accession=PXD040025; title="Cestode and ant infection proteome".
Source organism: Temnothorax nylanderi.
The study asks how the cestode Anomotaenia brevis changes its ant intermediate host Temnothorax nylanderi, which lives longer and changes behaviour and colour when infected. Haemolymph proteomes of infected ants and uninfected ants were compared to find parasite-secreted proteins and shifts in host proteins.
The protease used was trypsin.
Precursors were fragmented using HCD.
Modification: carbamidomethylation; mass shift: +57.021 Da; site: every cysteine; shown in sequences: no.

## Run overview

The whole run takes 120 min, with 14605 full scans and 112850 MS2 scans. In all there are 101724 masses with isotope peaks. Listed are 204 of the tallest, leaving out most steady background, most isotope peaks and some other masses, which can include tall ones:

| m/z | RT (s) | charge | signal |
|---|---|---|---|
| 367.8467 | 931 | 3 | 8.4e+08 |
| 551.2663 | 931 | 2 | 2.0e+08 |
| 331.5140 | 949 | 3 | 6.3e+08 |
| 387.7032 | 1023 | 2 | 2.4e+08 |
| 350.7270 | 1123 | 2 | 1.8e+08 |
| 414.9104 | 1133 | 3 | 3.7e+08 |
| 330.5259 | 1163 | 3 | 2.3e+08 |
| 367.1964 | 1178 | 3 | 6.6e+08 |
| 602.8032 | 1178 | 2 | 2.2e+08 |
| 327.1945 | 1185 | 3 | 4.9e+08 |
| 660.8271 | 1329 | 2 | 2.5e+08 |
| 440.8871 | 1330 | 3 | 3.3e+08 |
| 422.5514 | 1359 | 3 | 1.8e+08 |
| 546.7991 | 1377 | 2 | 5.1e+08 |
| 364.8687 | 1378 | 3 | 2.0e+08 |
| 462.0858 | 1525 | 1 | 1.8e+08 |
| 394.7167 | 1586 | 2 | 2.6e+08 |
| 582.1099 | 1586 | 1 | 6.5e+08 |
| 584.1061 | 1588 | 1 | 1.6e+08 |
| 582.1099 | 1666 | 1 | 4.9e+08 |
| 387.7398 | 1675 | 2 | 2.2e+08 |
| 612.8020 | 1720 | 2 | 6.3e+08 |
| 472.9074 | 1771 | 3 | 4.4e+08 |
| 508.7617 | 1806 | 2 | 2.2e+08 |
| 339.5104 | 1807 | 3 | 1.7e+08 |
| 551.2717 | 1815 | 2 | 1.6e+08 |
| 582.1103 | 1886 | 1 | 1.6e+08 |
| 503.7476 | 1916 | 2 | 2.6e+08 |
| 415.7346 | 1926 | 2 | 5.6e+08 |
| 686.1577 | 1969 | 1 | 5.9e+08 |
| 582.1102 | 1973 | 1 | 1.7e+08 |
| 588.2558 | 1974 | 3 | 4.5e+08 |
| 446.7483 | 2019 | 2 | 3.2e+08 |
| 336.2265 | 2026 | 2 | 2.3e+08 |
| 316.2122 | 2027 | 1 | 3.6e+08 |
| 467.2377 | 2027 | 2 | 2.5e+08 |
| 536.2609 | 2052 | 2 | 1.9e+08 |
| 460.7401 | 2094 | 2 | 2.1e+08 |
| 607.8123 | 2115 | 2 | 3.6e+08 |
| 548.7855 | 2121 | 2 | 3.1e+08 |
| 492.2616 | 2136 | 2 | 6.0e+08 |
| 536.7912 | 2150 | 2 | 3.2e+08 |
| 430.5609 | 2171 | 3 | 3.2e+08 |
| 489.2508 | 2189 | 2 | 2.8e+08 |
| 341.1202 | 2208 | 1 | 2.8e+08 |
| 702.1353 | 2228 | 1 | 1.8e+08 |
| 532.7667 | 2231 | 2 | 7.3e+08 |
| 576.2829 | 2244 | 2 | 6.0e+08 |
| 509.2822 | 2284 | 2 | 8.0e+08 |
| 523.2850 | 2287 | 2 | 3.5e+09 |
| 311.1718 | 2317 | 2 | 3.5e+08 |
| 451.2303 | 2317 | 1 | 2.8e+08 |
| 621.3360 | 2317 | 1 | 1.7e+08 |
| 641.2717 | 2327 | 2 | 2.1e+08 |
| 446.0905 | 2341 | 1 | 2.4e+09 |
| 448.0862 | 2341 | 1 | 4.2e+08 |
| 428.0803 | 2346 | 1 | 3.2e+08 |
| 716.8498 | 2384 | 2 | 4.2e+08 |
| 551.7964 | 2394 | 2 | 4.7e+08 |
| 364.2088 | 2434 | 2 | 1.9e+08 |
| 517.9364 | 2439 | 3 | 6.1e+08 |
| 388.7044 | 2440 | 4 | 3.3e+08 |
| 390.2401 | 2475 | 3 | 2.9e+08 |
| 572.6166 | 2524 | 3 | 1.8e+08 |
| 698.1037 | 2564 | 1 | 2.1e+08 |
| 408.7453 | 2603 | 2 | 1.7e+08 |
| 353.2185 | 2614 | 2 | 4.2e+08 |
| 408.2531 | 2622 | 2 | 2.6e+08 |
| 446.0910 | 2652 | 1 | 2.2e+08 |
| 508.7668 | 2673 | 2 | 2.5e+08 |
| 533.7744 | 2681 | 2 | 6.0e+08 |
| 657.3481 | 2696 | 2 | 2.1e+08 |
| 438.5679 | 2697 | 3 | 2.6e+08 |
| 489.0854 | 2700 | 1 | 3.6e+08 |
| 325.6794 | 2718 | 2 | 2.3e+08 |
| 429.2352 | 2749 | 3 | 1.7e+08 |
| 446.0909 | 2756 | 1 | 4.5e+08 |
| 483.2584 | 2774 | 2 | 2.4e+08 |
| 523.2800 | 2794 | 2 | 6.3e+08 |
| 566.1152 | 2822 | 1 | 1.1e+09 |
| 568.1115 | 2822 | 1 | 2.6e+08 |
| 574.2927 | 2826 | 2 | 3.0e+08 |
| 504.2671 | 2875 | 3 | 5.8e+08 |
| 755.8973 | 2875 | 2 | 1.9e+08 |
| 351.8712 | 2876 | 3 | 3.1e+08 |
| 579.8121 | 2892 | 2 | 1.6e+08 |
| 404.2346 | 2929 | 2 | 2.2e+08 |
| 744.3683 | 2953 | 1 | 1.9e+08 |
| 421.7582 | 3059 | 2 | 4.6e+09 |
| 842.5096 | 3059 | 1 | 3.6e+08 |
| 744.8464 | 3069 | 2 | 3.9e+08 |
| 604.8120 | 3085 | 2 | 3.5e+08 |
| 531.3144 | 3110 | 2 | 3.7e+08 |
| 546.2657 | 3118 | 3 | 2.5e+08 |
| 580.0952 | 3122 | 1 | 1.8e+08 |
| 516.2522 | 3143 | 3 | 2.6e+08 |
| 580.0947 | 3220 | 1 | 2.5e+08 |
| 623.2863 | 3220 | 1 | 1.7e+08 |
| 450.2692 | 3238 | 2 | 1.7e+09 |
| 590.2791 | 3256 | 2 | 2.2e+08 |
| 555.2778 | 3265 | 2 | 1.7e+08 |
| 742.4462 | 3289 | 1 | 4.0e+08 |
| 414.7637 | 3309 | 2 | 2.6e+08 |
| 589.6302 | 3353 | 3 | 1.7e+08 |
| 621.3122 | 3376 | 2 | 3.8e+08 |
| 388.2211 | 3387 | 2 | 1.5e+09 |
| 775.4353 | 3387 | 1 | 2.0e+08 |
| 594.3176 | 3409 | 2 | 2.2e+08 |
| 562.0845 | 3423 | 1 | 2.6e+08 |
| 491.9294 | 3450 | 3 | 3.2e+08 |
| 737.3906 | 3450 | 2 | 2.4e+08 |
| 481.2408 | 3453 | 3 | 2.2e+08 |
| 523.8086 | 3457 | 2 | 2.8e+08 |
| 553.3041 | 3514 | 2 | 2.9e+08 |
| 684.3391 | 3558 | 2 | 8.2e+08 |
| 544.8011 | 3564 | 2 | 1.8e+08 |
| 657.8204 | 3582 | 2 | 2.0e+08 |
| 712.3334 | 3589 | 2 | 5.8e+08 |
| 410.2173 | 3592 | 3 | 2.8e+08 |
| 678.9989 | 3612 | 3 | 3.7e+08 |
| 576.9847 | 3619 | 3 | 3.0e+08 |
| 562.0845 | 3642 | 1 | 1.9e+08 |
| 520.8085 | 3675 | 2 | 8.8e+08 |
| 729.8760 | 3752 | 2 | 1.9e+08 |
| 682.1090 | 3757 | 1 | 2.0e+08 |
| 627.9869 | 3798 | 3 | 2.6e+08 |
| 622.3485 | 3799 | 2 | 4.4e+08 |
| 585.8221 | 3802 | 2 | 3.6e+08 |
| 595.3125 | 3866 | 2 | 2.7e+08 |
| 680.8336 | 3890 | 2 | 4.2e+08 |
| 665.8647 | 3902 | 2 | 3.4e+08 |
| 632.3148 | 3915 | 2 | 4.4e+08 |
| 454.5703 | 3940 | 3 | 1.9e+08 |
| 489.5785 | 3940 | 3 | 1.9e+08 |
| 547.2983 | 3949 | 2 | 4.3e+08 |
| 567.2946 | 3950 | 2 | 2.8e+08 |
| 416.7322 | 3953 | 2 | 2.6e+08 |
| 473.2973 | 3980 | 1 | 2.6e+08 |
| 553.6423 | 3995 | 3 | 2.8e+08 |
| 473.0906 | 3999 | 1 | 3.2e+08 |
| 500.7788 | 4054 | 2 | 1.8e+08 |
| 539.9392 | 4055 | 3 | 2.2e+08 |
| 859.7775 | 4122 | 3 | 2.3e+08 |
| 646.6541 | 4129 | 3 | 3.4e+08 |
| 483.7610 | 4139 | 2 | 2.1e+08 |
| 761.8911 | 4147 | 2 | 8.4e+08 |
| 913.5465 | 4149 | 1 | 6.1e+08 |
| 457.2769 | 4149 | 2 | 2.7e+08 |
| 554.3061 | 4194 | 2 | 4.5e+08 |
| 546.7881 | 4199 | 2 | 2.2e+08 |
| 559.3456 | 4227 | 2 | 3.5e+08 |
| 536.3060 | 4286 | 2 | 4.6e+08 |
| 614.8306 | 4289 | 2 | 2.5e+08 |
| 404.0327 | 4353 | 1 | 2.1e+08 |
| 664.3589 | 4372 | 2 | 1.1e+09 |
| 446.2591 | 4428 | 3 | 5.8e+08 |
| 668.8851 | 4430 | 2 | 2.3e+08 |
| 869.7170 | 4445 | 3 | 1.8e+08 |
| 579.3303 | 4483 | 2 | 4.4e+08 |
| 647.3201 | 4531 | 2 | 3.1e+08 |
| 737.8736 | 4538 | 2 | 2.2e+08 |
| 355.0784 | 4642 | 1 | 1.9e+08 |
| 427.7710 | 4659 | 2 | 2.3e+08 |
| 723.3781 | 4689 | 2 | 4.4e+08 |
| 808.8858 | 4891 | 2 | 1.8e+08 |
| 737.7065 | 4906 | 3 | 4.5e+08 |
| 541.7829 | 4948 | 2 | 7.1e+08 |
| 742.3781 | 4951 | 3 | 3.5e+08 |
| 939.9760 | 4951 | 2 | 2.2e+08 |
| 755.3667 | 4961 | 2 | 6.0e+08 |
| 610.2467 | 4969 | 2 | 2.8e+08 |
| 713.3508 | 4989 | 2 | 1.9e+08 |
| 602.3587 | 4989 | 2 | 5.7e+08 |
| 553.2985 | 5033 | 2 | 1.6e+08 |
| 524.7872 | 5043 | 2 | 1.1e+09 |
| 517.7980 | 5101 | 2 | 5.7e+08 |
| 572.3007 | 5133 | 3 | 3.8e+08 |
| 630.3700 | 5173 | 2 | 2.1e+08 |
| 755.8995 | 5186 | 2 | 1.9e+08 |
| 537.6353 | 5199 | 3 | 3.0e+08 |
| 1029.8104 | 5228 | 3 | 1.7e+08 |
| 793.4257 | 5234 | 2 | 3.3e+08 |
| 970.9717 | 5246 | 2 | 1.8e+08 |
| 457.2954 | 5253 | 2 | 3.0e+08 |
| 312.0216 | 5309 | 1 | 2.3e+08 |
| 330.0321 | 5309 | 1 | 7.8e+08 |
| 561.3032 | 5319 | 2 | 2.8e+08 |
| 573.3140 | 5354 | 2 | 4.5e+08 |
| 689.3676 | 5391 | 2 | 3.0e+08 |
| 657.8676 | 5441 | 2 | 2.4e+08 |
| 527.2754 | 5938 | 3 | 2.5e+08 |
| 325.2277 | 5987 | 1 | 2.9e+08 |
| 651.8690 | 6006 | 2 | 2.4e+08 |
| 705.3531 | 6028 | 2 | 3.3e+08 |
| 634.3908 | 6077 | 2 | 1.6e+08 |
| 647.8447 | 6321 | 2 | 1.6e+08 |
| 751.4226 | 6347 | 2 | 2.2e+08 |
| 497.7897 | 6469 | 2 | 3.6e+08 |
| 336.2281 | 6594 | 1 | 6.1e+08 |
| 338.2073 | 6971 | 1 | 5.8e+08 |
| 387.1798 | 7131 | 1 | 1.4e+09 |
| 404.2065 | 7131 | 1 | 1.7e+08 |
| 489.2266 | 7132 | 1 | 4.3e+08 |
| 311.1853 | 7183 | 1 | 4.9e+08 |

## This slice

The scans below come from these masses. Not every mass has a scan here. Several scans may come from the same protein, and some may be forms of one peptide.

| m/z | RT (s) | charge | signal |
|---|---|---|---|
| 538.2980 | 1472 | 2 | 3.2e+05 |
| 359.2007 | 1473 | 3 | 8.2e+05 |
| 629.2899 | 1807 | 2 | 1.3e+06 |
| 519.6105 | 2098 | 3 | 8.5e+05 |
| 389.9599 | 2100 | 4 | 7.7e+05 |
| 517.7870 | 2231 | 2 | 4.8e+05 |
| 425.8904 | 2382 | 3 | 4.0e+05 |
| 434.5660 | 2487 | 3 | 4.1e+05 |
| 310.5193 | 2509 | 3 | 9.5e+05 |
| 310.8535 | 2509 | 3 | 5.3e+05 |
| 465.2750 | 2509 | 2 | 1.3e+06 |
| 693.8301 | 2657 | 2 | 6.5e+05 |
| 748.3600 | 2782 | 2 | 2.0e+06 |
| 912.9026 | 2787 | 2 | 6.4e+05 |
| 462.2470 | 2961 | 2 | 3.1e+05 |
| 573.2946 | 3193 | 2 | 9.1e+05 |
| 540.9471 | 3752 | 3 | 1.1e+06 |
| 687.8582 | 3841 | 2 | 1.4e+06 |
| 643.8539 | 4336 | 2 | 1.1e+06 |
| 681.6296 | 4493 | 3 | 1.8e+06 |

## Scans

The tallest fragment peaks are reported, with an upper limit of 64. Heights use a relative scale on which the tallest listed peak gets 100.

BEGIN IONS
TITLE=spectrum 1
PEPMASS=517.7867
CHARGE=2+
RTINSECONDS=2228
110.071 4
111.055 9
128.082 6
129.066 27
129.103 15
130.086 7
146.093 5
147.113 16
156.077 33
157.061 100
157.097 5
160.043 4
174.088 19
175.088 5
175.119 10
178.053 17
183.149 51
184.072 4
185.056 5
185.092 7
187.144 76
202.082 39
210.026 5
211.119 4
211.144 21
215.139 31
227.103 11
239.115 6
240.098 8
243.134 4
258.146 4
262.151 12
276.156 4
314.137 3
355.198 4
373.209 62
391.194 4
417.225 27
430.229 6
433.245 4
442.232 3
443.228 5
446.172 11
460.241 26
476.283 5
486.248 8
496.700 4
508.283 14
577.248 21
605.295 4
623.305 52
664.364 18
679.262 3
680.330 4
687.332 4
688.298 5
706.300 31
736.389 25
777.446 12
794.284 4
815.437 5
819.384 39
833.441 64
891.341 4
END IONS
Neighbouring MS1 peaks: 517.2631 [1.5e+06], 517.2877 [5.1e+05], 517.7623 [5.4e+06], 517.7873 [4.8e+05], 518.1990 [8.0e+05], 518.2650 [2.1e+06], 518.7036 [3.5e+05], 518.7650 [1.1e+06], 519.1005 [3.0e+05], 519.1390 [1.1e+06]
Plausible peptides:
#1 QQLSTTLSR via the M+1 peak (80%)
Source protein: Lamin Dm0 (DBV15_03558, A0A4S2KV68, Temnothorax longispinosus), if the peptide is right
What each peak is: 175.119 y1; 239.115 b2-H2O; 240.098 b2-NH3; 262.151 y2; 476.283 y4; 508.283 parent-H2O²⁺; 664.364 y6; 777.446 y7

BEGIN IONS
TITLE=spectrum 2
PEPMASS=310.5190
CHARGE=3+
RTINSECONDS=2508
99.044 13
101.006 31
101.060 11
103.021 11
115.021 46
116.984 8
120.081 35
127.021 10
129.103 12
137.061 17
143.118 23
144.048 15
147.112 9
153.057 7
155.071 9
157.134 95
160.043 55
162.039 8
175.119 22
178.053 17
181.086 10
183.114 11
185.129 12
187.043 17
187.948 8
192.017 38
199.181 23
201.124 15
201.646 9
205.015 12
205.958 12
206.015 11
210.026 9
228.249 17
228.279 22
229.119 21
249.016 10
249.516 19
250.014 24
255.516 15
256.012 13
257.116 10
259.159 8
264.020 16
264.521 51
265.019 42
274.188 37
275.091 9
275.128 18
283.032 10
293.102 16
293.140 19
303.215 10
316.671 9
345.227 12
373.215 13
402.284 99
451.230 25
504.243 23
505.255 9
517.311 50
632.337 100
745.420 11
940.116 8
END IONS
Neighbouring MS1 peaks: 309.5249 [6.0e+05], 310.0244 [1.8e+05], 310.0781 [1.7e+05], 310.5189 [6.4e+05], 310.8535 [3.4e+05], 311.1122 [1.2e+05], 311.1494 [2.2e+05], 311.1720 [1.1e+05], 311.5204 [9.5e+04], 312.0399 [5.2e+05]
Plausible peptides:
#1 ALLDDVRK (99%)
Source protein: Lamin Dm0 (DBV15_03558, A0A4S2KV68, Temnothorax longispinosus)
What each peak is: 129.103 y1-H2O; 147.112 y1; 157.134 a2; 185.129 b2; 201.646 y3²⁺; 259.159 y4²⁺; 303.215 y2; 316.671 y5²⁺; 373.215 y6²⁺; 402.284 y3; 517.311 y4; 632.337 y5; 745.420 y6

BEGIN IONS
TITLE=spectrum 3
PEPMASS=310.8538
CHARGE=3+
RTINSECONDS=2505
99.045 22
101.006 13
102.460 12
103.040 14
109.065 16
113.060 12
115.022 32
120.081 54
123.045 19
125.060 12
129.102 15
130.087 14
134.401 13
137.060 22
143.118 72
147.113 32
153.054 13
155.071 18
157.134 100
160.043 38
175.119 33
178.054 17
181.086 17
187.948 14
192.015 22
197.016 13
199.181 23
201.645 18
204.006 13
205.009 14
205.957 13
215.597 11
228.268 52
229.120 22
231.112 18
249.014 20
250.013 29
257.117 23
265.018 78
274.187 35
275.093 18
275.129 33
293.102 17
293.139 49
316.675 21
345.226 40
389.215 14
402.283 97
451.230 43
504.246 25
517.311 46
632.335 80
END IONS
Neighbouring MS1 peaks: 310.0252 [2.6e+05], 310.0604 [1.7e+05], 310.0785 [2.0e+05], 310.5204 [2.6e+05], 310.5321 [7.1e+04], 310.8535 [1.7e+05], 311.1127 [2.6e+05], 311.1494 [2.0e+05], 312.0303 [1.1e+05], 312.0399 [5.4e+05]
Plausible peptides:
#1 ALLDDVRK via the M+1 peak (95%)
Source protein: Lamin Dm0 (DBV15_03558, A0A4S2KV68, Temnothorax longispinosus)
What each peak is: 129.102 y1-H2O; 130.087 y1-NH3; 147.113 y1; 157.134 a2; 201.645 y3²⁺; 316.675 y5²⁺; 402.283 y3; 517.311 y4; 632.335 y5

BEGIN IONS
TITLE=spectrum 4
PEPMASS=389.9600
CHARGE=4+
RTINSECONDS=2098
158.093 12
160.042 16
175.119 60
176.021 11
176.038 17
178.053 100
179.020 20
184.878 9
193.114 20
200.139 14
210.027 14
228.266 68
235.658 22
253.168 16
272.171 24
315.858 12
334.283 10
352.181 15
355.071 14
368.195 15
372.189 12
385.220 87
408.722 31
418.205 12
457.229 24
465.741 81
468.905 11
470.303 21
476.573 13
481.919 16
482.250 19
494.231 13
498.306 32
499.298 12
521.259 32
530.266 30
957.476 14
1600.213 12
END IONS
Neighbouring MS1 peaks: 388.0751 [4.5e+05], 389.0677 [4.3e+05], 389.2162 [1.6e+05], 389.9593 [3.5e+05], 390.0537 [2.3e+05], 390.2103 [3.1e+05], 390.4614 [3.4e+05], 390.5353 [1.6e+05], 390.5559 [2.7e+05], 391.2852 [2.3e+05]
Plausible peptides:
#1 IRDLENLRENER (99%)
Source protein: Lamin Dm0 (DBV15_03558, A0A4S2KV68, Temnothorax longispinosus)
What each peak is: 158.093 y1-NH3; 175.119 y1; 193.114 b3²⁺; 253.168 b2-NH3; 352.181 y5²⁺; 368.195 b3-NH3; 385.220 b3; 408.722 y6²⁺; 418.205 y3; 457.229 y7-NH3²⁺; 465.741 y7²⁺; 481.919 y11³⁺; 482.250 y11³⁺ M+1; 498.306 b4; 521.259 y8-H2O²⁺; 530.266 y8²⁺

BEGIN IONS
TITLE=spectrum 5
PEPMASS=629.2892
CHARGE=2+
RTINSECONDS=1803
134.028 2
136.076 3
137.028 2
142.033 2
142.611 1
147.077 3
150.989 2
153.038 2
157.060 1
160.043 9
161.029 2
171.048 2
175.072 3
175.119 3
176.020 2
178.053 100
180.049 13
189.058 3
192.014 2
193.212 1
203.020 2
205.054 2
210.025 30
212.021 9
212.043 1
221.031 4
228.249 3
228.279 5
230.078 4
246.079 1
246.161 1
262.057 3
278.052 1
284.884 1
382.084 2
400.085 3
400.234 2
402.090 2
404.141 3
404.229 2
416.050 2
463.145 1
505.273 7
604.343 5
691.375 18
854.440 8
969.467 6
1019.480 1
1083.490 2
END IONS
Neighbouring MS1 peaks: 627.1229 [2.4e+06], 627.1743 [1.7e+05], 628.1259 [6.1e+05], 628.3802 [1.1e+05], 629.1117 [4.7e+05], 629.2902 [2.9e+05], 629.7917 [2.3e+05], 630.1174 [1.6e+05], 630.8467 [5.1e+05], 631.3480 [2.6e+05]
Plausible peptides:
#1 SSNDYSVTGTAR (99%)
Source protein: Lamin Dm0 (DBV15_03558, A0A4S2KV68, Temnothorax longispinosus)
What each peak is: 136.076 imm(Y); 147.077 a2; 157.060 b2-H2O; 175.072 b2; 175.119 y1; 404.141 b4; 404.229 y4; 505.273 y5; 604.343 y6; 691.375 y7; 854.440 y8; 969.467 y9

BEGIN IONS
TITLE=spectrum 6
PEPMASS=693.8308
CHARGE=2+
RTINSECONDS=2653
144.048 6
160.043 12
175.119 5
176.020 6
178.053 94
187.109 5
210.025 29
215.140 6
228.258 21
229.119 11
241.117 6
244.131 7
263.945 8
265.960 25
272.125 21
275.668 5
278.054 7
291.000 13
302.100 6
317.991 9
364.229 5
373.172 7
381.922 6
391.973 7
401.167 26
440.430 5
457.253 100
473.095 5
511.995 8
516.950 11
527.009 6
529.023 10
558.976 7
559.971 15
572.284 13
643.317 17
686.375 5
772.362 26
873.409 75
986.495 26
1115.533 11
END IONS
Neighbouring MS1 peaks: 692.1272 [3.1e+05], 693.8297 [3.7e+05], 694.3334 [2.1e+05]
Plausible peptides:
#1 GDVEITEADPQGR (99%)
Source protein: Lamin Dm0 (DBV15_03558, A0A4S2KV68, Temnothorax longispinosus)
What each peak is: 175.119 y1; 215.140 internal-IT; 229.119 internal-VE; 244.131 a3; 272.125 b3; 373.172 a4; 401.167 b4; 457.253 y4; 572.284 y5; 643.317 y6; 772.362 y7; 873.409 y8; 986.495 y9; 1115.533 y10

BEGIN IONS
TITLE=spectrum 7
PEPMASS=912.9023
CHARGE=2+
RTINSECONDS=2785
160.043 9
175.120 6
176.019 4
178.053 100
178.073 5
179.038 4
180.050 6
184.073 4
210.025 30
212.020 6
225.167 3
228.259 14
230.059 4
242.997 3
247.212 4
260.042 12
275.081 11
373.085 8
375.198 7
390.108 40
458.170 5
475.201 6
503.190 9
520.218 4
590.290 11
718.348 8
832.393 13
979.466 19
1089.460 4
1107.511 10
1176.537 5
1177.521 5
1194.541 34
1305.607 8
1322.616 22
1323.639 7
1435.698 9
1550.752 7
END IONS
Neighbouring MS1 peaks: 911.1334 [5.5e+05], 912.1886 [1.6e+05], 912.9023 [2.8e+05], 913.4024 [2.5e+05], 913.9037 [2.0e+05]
Plausible peptides:
#1 CNDLQSQFNQSQAER (99%)
Source protein: Lamin Dm0 (DBV15_03558, A0A4S2KV68, Temnothorax longispinosus)
What each peak is: 175.120 y1; 275.081 b2; 373.085 b3-NH3; 375.198 y3; 390.108 b3; 503.190 b4; 590.290 y5; 718.348 y6; 832.393 y7; 979.466 y8; 1089.460 b9-H2O; 1107.511 y9; 1176.537 y10-H2O; 1177.521 y10-NH3; 1194.541 y10; 1305.607 y11-NH3; 1322.616 y11; 1435.698 y12

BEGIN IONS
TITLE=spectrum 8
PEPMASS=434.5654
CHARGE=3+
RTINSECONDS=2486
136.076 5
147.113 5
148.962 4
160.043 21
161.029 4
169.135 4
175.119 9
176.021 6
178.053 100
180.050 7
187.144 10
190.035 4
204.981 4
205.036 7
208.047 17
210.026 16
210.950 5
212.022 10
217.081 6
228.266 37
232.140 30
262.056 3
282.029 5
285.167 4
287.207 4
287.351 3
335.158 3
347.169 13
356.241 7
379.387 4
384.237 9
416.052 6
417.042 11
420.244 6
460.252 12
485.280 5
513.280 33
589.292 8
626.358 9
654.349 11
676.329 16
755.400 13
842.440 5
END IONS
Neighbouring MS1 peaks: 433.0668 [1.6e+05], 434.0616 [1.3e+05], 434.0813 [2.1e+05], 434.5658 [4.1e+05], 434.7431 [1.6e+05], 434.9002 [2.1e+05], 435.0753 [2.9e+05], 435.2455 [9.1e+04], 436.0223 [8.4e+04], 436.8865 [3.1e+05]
Plausible peptides:
#1 RQVEISEIDGR (99%)
Source protein: Lamin Dm0 (DBV15_03558, A0A4S2KV68, Temnothorax longispinosus)
What each peak is: 175.119 y1; 232.140 y2; 285.167 b2; 347.169 y3; 356.241 a3; 384.237 b3; 460.252 y4; 485.280 a4; 513.280 b4; 589.292 y5; 626.358 b5; 676.329 y6; 842.440 b7

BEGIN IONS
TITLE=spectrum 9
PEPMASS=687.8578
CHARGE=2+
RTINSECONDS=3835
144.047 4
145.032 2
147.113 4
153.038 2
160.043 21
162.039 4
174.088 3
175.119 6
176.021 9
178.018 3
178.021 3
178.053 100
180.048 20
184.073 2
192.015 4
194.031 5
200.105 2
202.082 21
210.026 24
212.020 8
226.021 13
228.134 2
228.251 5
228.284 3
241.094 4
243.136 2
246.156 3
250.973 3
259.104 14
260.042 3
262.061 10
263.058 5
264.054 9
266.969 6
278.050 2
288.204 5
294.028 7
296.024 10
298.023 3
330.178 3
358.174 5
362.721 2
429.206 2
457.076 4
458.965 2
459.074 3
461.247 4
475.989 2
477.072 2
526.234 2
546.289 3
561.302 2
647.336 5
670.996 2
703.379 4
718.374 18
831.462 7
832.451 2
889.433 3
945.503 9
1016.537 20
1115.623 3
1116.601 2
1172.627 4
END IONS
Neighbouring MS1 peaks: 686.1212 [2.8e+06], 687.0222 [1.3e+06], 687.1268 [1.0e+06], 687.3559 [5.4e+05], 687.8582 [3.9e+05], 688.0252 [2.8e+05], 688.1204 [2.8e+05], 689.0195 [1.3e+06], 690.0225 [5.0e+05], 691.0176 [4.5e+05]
Plausible peptides:
#1 NSGVANIATEELR via the M+1 peak (99%)
Source protein: Lamin Dm0 (DBV15_03558, A0A4S2KV68, Temnothorax longispinosus)
What each peak is: 174.088 a2; 175.119 y1; 184.073 b2-H2O; 202.082 b2; 228.134 internal-GVA; 241.094 b3-H2O; 259.104 b3; 288.204 y2; 330.178 a4; 358.174 b4; 429.206 b5; 546.289 y4; 647.336 y5; 718.374 y6; 831.462 y7; 945.503 y8; 1016.537 y9; 1172.627 y11

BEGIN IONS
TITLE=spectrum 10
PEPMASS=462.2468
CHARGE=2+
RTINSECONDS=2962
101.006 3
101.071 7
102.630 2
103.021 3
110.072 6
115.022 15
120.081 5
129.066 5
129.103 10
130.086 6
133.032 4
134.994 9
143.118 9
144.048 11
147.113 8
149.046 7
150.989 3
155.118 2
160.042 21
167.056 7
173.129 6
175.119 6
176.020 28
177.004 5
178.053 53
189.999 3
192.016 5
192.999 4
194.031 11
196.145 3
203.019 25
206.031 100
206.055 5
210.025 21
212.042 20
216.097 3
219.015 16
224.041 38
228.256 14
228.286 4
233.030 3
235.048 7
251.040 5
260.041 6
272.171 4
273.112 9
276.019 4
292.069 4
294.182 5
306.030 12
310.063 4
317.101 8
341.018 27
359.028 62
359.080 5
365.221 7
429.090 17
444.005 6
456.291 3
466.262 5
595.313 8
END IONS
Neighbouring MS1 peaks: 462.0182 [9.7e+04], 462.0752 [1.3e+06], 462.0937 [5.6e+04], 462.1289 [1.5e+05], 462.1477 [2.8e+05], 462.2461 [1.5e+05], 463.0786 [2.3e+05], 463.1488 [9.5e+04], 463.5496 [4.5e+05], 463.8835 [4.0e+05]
Plausible peptides:
#1 AGSLETAFK (90%)
Source protein: Lamin Dm0 (DBV15_03558, A0A4S2KV68, Temnothorax longispinosus)
What each peak is: 101.071 a2; 120.081 imm(F); 129.066 b2; 129.103 y1-H2O; 130.086 y1-NH3; 147.113 y1; 216.097 b3; 294.182 y2; 365.221 y3; 466.262 y4; 595.313 y5

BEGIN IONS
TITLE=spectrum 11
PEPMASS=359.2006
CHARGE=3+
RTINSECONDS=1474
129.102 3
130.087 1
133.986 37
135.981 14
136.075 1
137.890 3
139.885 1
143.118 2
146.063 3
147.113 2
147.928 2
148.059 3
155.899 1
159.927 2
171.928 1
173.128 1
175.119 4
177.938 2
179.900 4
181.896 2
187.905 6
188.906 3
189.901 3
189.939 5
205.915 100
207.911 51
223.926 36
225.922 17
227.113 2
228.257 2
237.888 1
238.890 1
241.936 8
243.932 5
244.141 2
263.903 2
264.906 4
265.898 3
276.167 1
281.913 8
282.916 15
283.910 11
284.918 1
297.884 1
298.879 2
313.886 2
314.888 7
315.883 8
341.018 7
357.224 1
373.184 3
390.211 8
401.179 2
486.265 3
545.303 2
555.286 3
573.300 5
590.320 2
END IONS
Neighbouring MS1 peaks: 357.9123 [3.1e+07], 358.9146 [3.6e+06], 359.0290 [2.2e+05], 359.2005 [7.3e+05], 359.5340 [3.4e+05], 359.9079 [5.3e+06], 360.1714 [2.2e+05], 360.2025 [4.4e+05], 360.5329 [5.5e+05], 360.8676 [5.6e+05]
Plausible peptides:
#1 SRIESLNTR (90%)
Source protein: Lamin Dm0 (DBV15_03558, A0A4S2KV68, Temnothorax longispinosus)
What each peak is: 175.119 y1; 227.113 b2-NH3; 244.141 b2; 276.167 y2; 357.224 b3; 373.184 y3-NH3; 390.211 y3; 486.265 b4; 545.303 a5; 555.286 b5-H2O; 573.300 b5; 590.320 y5

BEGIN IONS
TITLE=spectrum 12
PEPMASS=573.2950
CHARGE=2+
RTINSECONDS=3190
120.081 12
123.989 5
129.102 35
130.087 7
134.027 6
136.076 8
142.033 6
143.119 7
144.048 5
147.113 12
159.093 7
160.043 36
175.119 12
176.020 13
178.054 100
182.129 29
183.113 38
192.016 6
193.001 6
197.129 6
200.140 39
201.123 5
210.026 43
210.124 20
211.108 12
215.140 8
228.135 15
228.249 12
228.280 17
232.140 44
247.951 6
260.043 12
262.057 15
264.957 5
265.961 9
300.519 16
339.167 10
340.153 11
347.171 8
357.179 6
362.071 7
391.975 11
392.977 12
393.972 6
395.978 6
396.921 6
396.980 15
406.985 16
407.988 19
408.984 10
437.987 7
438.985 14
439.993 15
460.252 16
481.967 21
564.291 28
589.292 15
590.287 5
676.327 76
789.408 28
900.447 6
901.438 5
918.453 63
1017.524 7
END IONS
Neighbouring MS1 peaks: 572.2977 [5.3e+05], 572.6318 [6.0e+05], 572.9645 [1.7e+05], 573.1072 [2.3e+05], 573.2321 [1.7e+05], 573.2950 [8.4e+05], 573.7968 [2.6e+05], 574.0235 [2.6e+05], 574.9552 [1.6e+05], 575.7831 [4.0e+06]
Against scan 8, the neutral mass is about 156.10 Da lighter. The peaks in common include scan 8's y1, y2, y3, y4, y5 and y6. Shifted by that mass: scan 8's b3 to 228.135 (b2 here), b4 to 357.179 (b3 here).
Plausible peptides:
#1 QVEISEIDGR (99%)
Source protein: Lamin Dm0 (DBV15_03558, A0A4S2KV68, Temnothorax longispinosus)
What each peak is: 175.119 y1; 200.140 a2; 210.124 b2-H2O; 211.108 b2-NH3; 228.135 b2; 232.140 y2; 339.167 b3-H2O; 340.153 b3-NH3; 347.171 y3; 357.179 b3; 460.252 y4; 564.291 parent-H2O²⁺; 589.292 y5; 676.327 y6; 789.408 y7; 900.447 y8-H2O; 918.453 y8; 1017.524 y9

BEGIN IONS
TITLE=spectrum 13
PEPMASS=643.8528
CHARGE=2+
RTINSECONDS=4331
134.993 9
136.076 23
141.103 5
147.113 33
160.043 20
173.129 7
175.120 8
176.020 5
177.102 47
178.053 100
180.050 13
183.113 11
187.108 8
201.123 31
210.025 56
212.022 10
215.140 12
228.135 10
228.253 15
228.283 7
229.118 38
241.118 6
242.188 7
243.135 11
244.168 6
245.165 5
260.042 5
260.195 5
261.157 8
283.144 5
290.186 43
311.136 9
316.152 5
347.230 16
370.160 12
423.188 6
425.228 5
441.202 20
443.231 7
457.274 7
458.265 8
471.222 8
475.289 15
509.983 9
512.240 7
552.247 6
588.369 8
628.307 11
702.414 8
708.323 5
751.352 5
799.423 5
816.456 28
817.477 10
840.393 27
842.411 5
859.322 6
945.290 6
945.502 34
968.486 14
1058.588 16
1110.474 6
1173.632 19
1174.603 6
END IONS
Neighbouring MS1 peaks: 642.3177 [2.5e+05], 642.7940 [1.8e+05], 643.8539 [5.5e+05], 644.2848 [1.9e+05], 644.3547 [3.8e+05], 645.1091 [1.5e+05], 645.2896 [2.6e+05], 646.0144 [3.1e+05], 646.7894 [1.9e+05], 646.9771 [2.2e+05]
Plausible peptides:
#1 IDLENNIQSLK (99%)
Source protein: Lamin Dm0 (DBV15_03558, A0A4S2KV68, Temnothorax longispinosus)
What each peak is: 147.113 y1; 201.123 a2; 229.118 b2; 242.188 y2-H2O; 260.195 y2; 347.230 y3; 457.274 y4-H2O; 458.265 y4-NH3; 471.222 internal-LENN; 475.289 y4; 588.369 y5; 702.414 y6; 799.423 y7-NH3; 816.456 y7; 945.502 y8; 1058.588 y9

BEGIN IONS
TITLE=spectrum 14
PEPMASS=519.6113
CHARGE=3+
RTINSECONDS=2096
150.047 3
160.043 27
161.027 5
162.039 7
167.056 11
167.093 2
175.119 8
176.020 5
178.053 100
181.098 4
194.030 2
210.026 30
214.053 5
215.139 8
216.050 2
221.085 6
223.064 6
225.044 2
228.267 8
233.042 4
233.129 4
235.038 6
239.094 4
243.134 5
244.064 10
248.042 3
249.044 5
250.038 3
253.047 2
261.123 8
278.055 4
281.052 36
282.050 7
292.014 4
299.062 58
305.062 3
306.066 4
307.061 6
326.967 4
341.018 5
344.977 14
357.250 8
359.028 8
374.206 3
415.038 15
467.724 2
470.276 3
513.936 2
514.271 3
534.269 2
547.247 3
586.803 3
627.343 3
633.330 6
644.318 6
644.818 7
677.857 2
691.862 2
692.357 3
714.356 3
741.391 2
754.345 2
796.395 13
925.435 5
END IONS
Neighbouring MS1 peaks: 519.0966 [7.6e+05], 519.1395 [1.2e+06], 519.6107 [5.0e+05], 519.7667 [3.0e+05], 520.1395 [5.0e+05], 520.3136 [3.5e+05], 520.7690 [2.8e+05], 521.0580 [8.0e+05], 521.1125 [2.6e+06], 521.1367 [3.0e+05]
Plausible peptides:
#1 IRDLENLRENER (90%)
Source protein: Lamin Dm0 (DBV15_03558, A0A4S2KV68, Temnothorax longispinosus)
What each peak is: 175.119 y1; 513.936 parent-NH3³⁺; 514.271 parent-NH3³⁺ M+1; 547.247 y4; 586.803 y9²⁺; 627.343 b5; 644.318 y10²⁺; 644.818 y10²⁺ M+1; 691.862 b11²⁺; 692.357 b11²⁺ M+1; 741.391 b6

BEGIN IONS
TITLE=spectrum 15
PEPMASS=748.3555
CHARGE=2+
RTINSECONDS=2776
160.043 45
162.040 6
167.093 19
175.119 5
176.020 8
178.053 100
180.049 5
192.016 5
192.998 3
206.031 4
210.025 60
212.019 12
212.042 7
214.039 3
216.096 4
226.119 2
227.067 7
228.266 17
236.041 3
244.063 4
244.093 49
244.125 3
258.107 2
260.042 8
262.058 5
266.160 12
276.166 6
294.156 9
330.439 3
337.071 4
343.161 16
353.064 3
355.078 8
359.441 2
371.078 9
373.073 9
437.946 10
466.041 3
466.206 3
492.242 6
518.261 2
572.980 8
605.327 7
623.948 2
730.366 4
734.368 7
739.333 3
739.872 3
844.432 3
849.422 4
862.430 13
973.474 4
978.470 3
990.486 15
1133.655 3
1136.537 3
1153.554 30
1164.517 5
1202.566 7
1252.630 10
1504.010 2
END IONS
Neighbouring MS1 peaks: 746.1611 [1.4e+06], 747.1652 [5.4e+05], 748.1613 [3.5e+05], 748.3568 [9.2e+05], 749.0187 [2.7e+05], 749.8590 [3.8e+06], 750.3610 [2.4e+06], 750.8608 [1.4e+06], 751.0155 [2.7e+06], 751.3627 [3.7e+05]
Plausible peptides:
#1 DQVYQQEISETR (99%)
Source protein: Lamin Dm0 (DBV15_03558, A0A4S2KV68, Temnothorax longispinosus)
What each peak is: 175.119 y1; 216.096 a2; 227.067 b2-NH3; 244.093 b2; 276.166 y2; 343.161 b3; 492.242 y4; 605.327 y5; 734.368 y6; 862.430 y7; 990.486 y8; 1153.554 y9; 1252.630 y10

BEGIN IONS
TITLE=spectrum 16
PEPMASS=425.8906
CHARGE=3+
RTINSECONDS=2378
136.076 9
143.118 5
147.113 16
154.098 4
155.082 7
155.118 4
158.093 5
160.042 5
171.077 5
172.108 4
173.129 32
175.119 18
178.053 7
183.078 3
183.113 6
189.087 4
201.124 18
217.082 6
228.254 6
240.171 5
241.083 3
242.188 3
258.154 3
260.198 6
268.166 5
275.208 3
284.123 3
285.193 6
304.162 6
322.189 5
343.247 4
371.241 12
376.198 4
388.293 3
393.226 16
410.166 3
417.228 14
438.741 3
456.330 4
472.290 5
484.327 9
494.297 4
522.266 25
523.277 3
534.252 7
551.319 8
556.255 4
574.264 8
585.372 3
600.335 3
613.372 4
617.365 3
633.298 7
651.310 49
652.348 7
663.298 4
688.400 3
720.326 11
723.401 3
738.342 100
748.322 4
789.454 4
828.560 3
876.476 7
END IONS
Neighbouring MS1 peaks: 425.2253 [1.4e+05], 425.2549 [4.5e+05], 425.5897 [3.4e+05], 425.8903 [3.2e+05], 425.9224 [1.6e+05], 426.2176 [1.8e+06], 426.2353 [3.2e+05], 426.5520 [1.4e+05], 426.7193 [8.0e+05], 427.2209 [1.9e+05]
Plausible peptides:
#1 RTLLEETEER (90%)
Source protein: Lamin Dm0 (DBV15_03558, A0A4S2KV68, Temnothorax longispinosus)
What each peak is: 158.093 y1-NH3; 175.119 y1; 258.154 b2; 304.162 y2; 343.247 a3; 371.241 b3; 456.330 a4; 484.327 b4; 534.252 y4; 585.372 a5; 613.372 b5; 663.298 y5

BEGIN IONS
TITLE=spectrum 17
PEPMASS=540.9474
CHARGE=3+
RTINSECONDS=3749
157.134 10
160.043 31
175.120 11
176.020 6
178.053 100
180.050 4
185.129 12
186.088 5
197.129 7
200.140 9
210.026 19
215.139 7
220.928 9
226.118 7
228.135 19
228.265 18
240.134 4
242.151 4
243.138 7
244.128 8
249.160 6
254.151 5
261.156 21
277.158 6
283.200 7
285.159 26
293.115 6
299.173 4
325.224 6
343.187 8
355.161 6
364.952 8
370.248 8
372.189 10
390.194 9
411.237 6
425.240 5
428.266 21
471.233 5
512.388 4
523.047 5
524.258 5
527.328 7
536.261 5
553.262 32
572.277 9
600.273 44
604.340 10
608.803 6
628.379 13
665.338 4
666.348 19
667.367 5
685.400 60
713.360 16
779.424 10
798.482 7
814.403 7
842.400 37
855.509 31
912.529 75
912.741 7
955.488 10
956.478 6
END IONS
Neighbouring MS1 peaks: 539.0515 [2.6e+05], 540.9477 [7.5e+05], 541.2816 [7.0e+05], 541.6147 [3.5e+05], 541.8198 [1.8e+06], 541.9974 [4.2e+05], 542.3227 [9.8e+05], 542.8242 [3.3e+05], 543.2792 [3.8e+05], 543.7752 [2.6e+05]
Plausible peptides:
#1 ANREEIELLYENK (99%)
Source protein: Lamin Dm0 (DBV15_03558, A0A4S2KV68, Temnothorax longispinosus)
What each peak is: 186.088 b2; 244.128 y2-NH3; 261.156 y2; 372.189 y3-H2O; 390.194 y3; 471.233 b4; 553.262 y4; 572.277 a5; 600.273 b5; 666.348 y5; 713.360 b6; 779.424 y6; 814.403 a7; 842.400 b7; 955.488 b8

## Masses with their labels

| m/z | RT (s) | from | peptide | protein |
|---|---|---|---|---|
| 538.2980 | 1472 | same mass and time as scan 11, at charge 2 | SRIESLNTR | Lamin Dm0 (A0A4S2KV68) |
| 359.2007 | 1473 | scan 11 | SRIESLNTR | Lamin Dm0 (A0A4S2KV68) |
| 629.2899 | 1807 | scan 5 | SSNDYSVTGTAR | Lamin Dm0 (A0A4S2KV68) |
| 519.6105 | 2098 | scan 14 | IRDLENLRENER | Lamin Dm0 (A0A4S2KV68) |
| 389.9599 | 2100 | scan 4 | IRDLENLRENER | Lamin Dm0 (A0A4S2KV68) |
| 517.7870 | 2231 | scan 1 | QQLSTTLSR via the M+1 peak (uncertain) | Lamin Dm0 (A0A4S2KV68), if the peptide is right |
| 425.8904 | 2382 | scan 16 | RTLLEETEER | Lamin Dm0 (A0A4S2KV68) |
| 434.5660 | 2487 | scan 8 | RQVEISEIDGR | Lamin Dm0 (A0A4S2KV68) |
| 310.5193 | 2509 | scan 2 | ALLDDVRK | Lamin Dm0 (A0A4S2KV68) |
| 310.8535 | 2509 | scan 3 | ALLDDVRK via the M+1 peak | Lamin Dm0 (A0A4S2KV68) |
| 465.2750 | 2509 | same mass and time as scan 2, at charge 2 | ALLDDVRK | Lamin Dm0 (A0A4S2KV68) |
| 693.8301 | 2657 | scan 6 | GDVEITEADPQGR | Lamin Dm0 (A0A4S2KV68) |
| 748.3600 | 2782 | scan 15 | DQVYQQEISETR | Lamin Dm0 (A0A4S2KV68) |
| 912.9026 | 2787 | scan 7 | CNDLQSQFNQSQAER | Lamin Dm0 (A0A4S2KV68) |
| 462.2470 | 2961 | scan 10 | AGSLETAFK | Lamin Dm0 (A0A4S2KV68) |
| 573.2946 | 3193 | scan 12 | QVEISEIDGR | Lamin Dm0 (A0A4S2KV68) |
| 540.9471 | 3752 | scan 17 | ANREEIELLYENK | Lamin Dm0 (A0A4S2KV68) |
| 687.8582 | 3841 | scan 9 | NSGVANIATEELR via the M+1 peak | Lamin Dm0 (A0A4S2KV68) |
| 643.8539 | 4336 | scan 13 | IDLENNIQSLK | Lamin Dm0 (A0A4S2KV68) |
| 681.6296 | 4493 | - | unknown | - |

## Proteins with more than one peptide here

- Scans 2, 3, 4, 5, 6, 7, 8, 9, 10, 11, 12, 13, 14, 15, 16 and 17: 14 peptides of Lamin Dm0 (DBV15_03558, A0A4S2KV68, Temnothorax longispinosus). These scans cover residues 42-56, 75-82, 92-102, 109-120, 123-133, 159-171, 182-194, 198-206, 221-232, 320-354 and 377-385 of its 484 residues. Scan 1 may belong here too.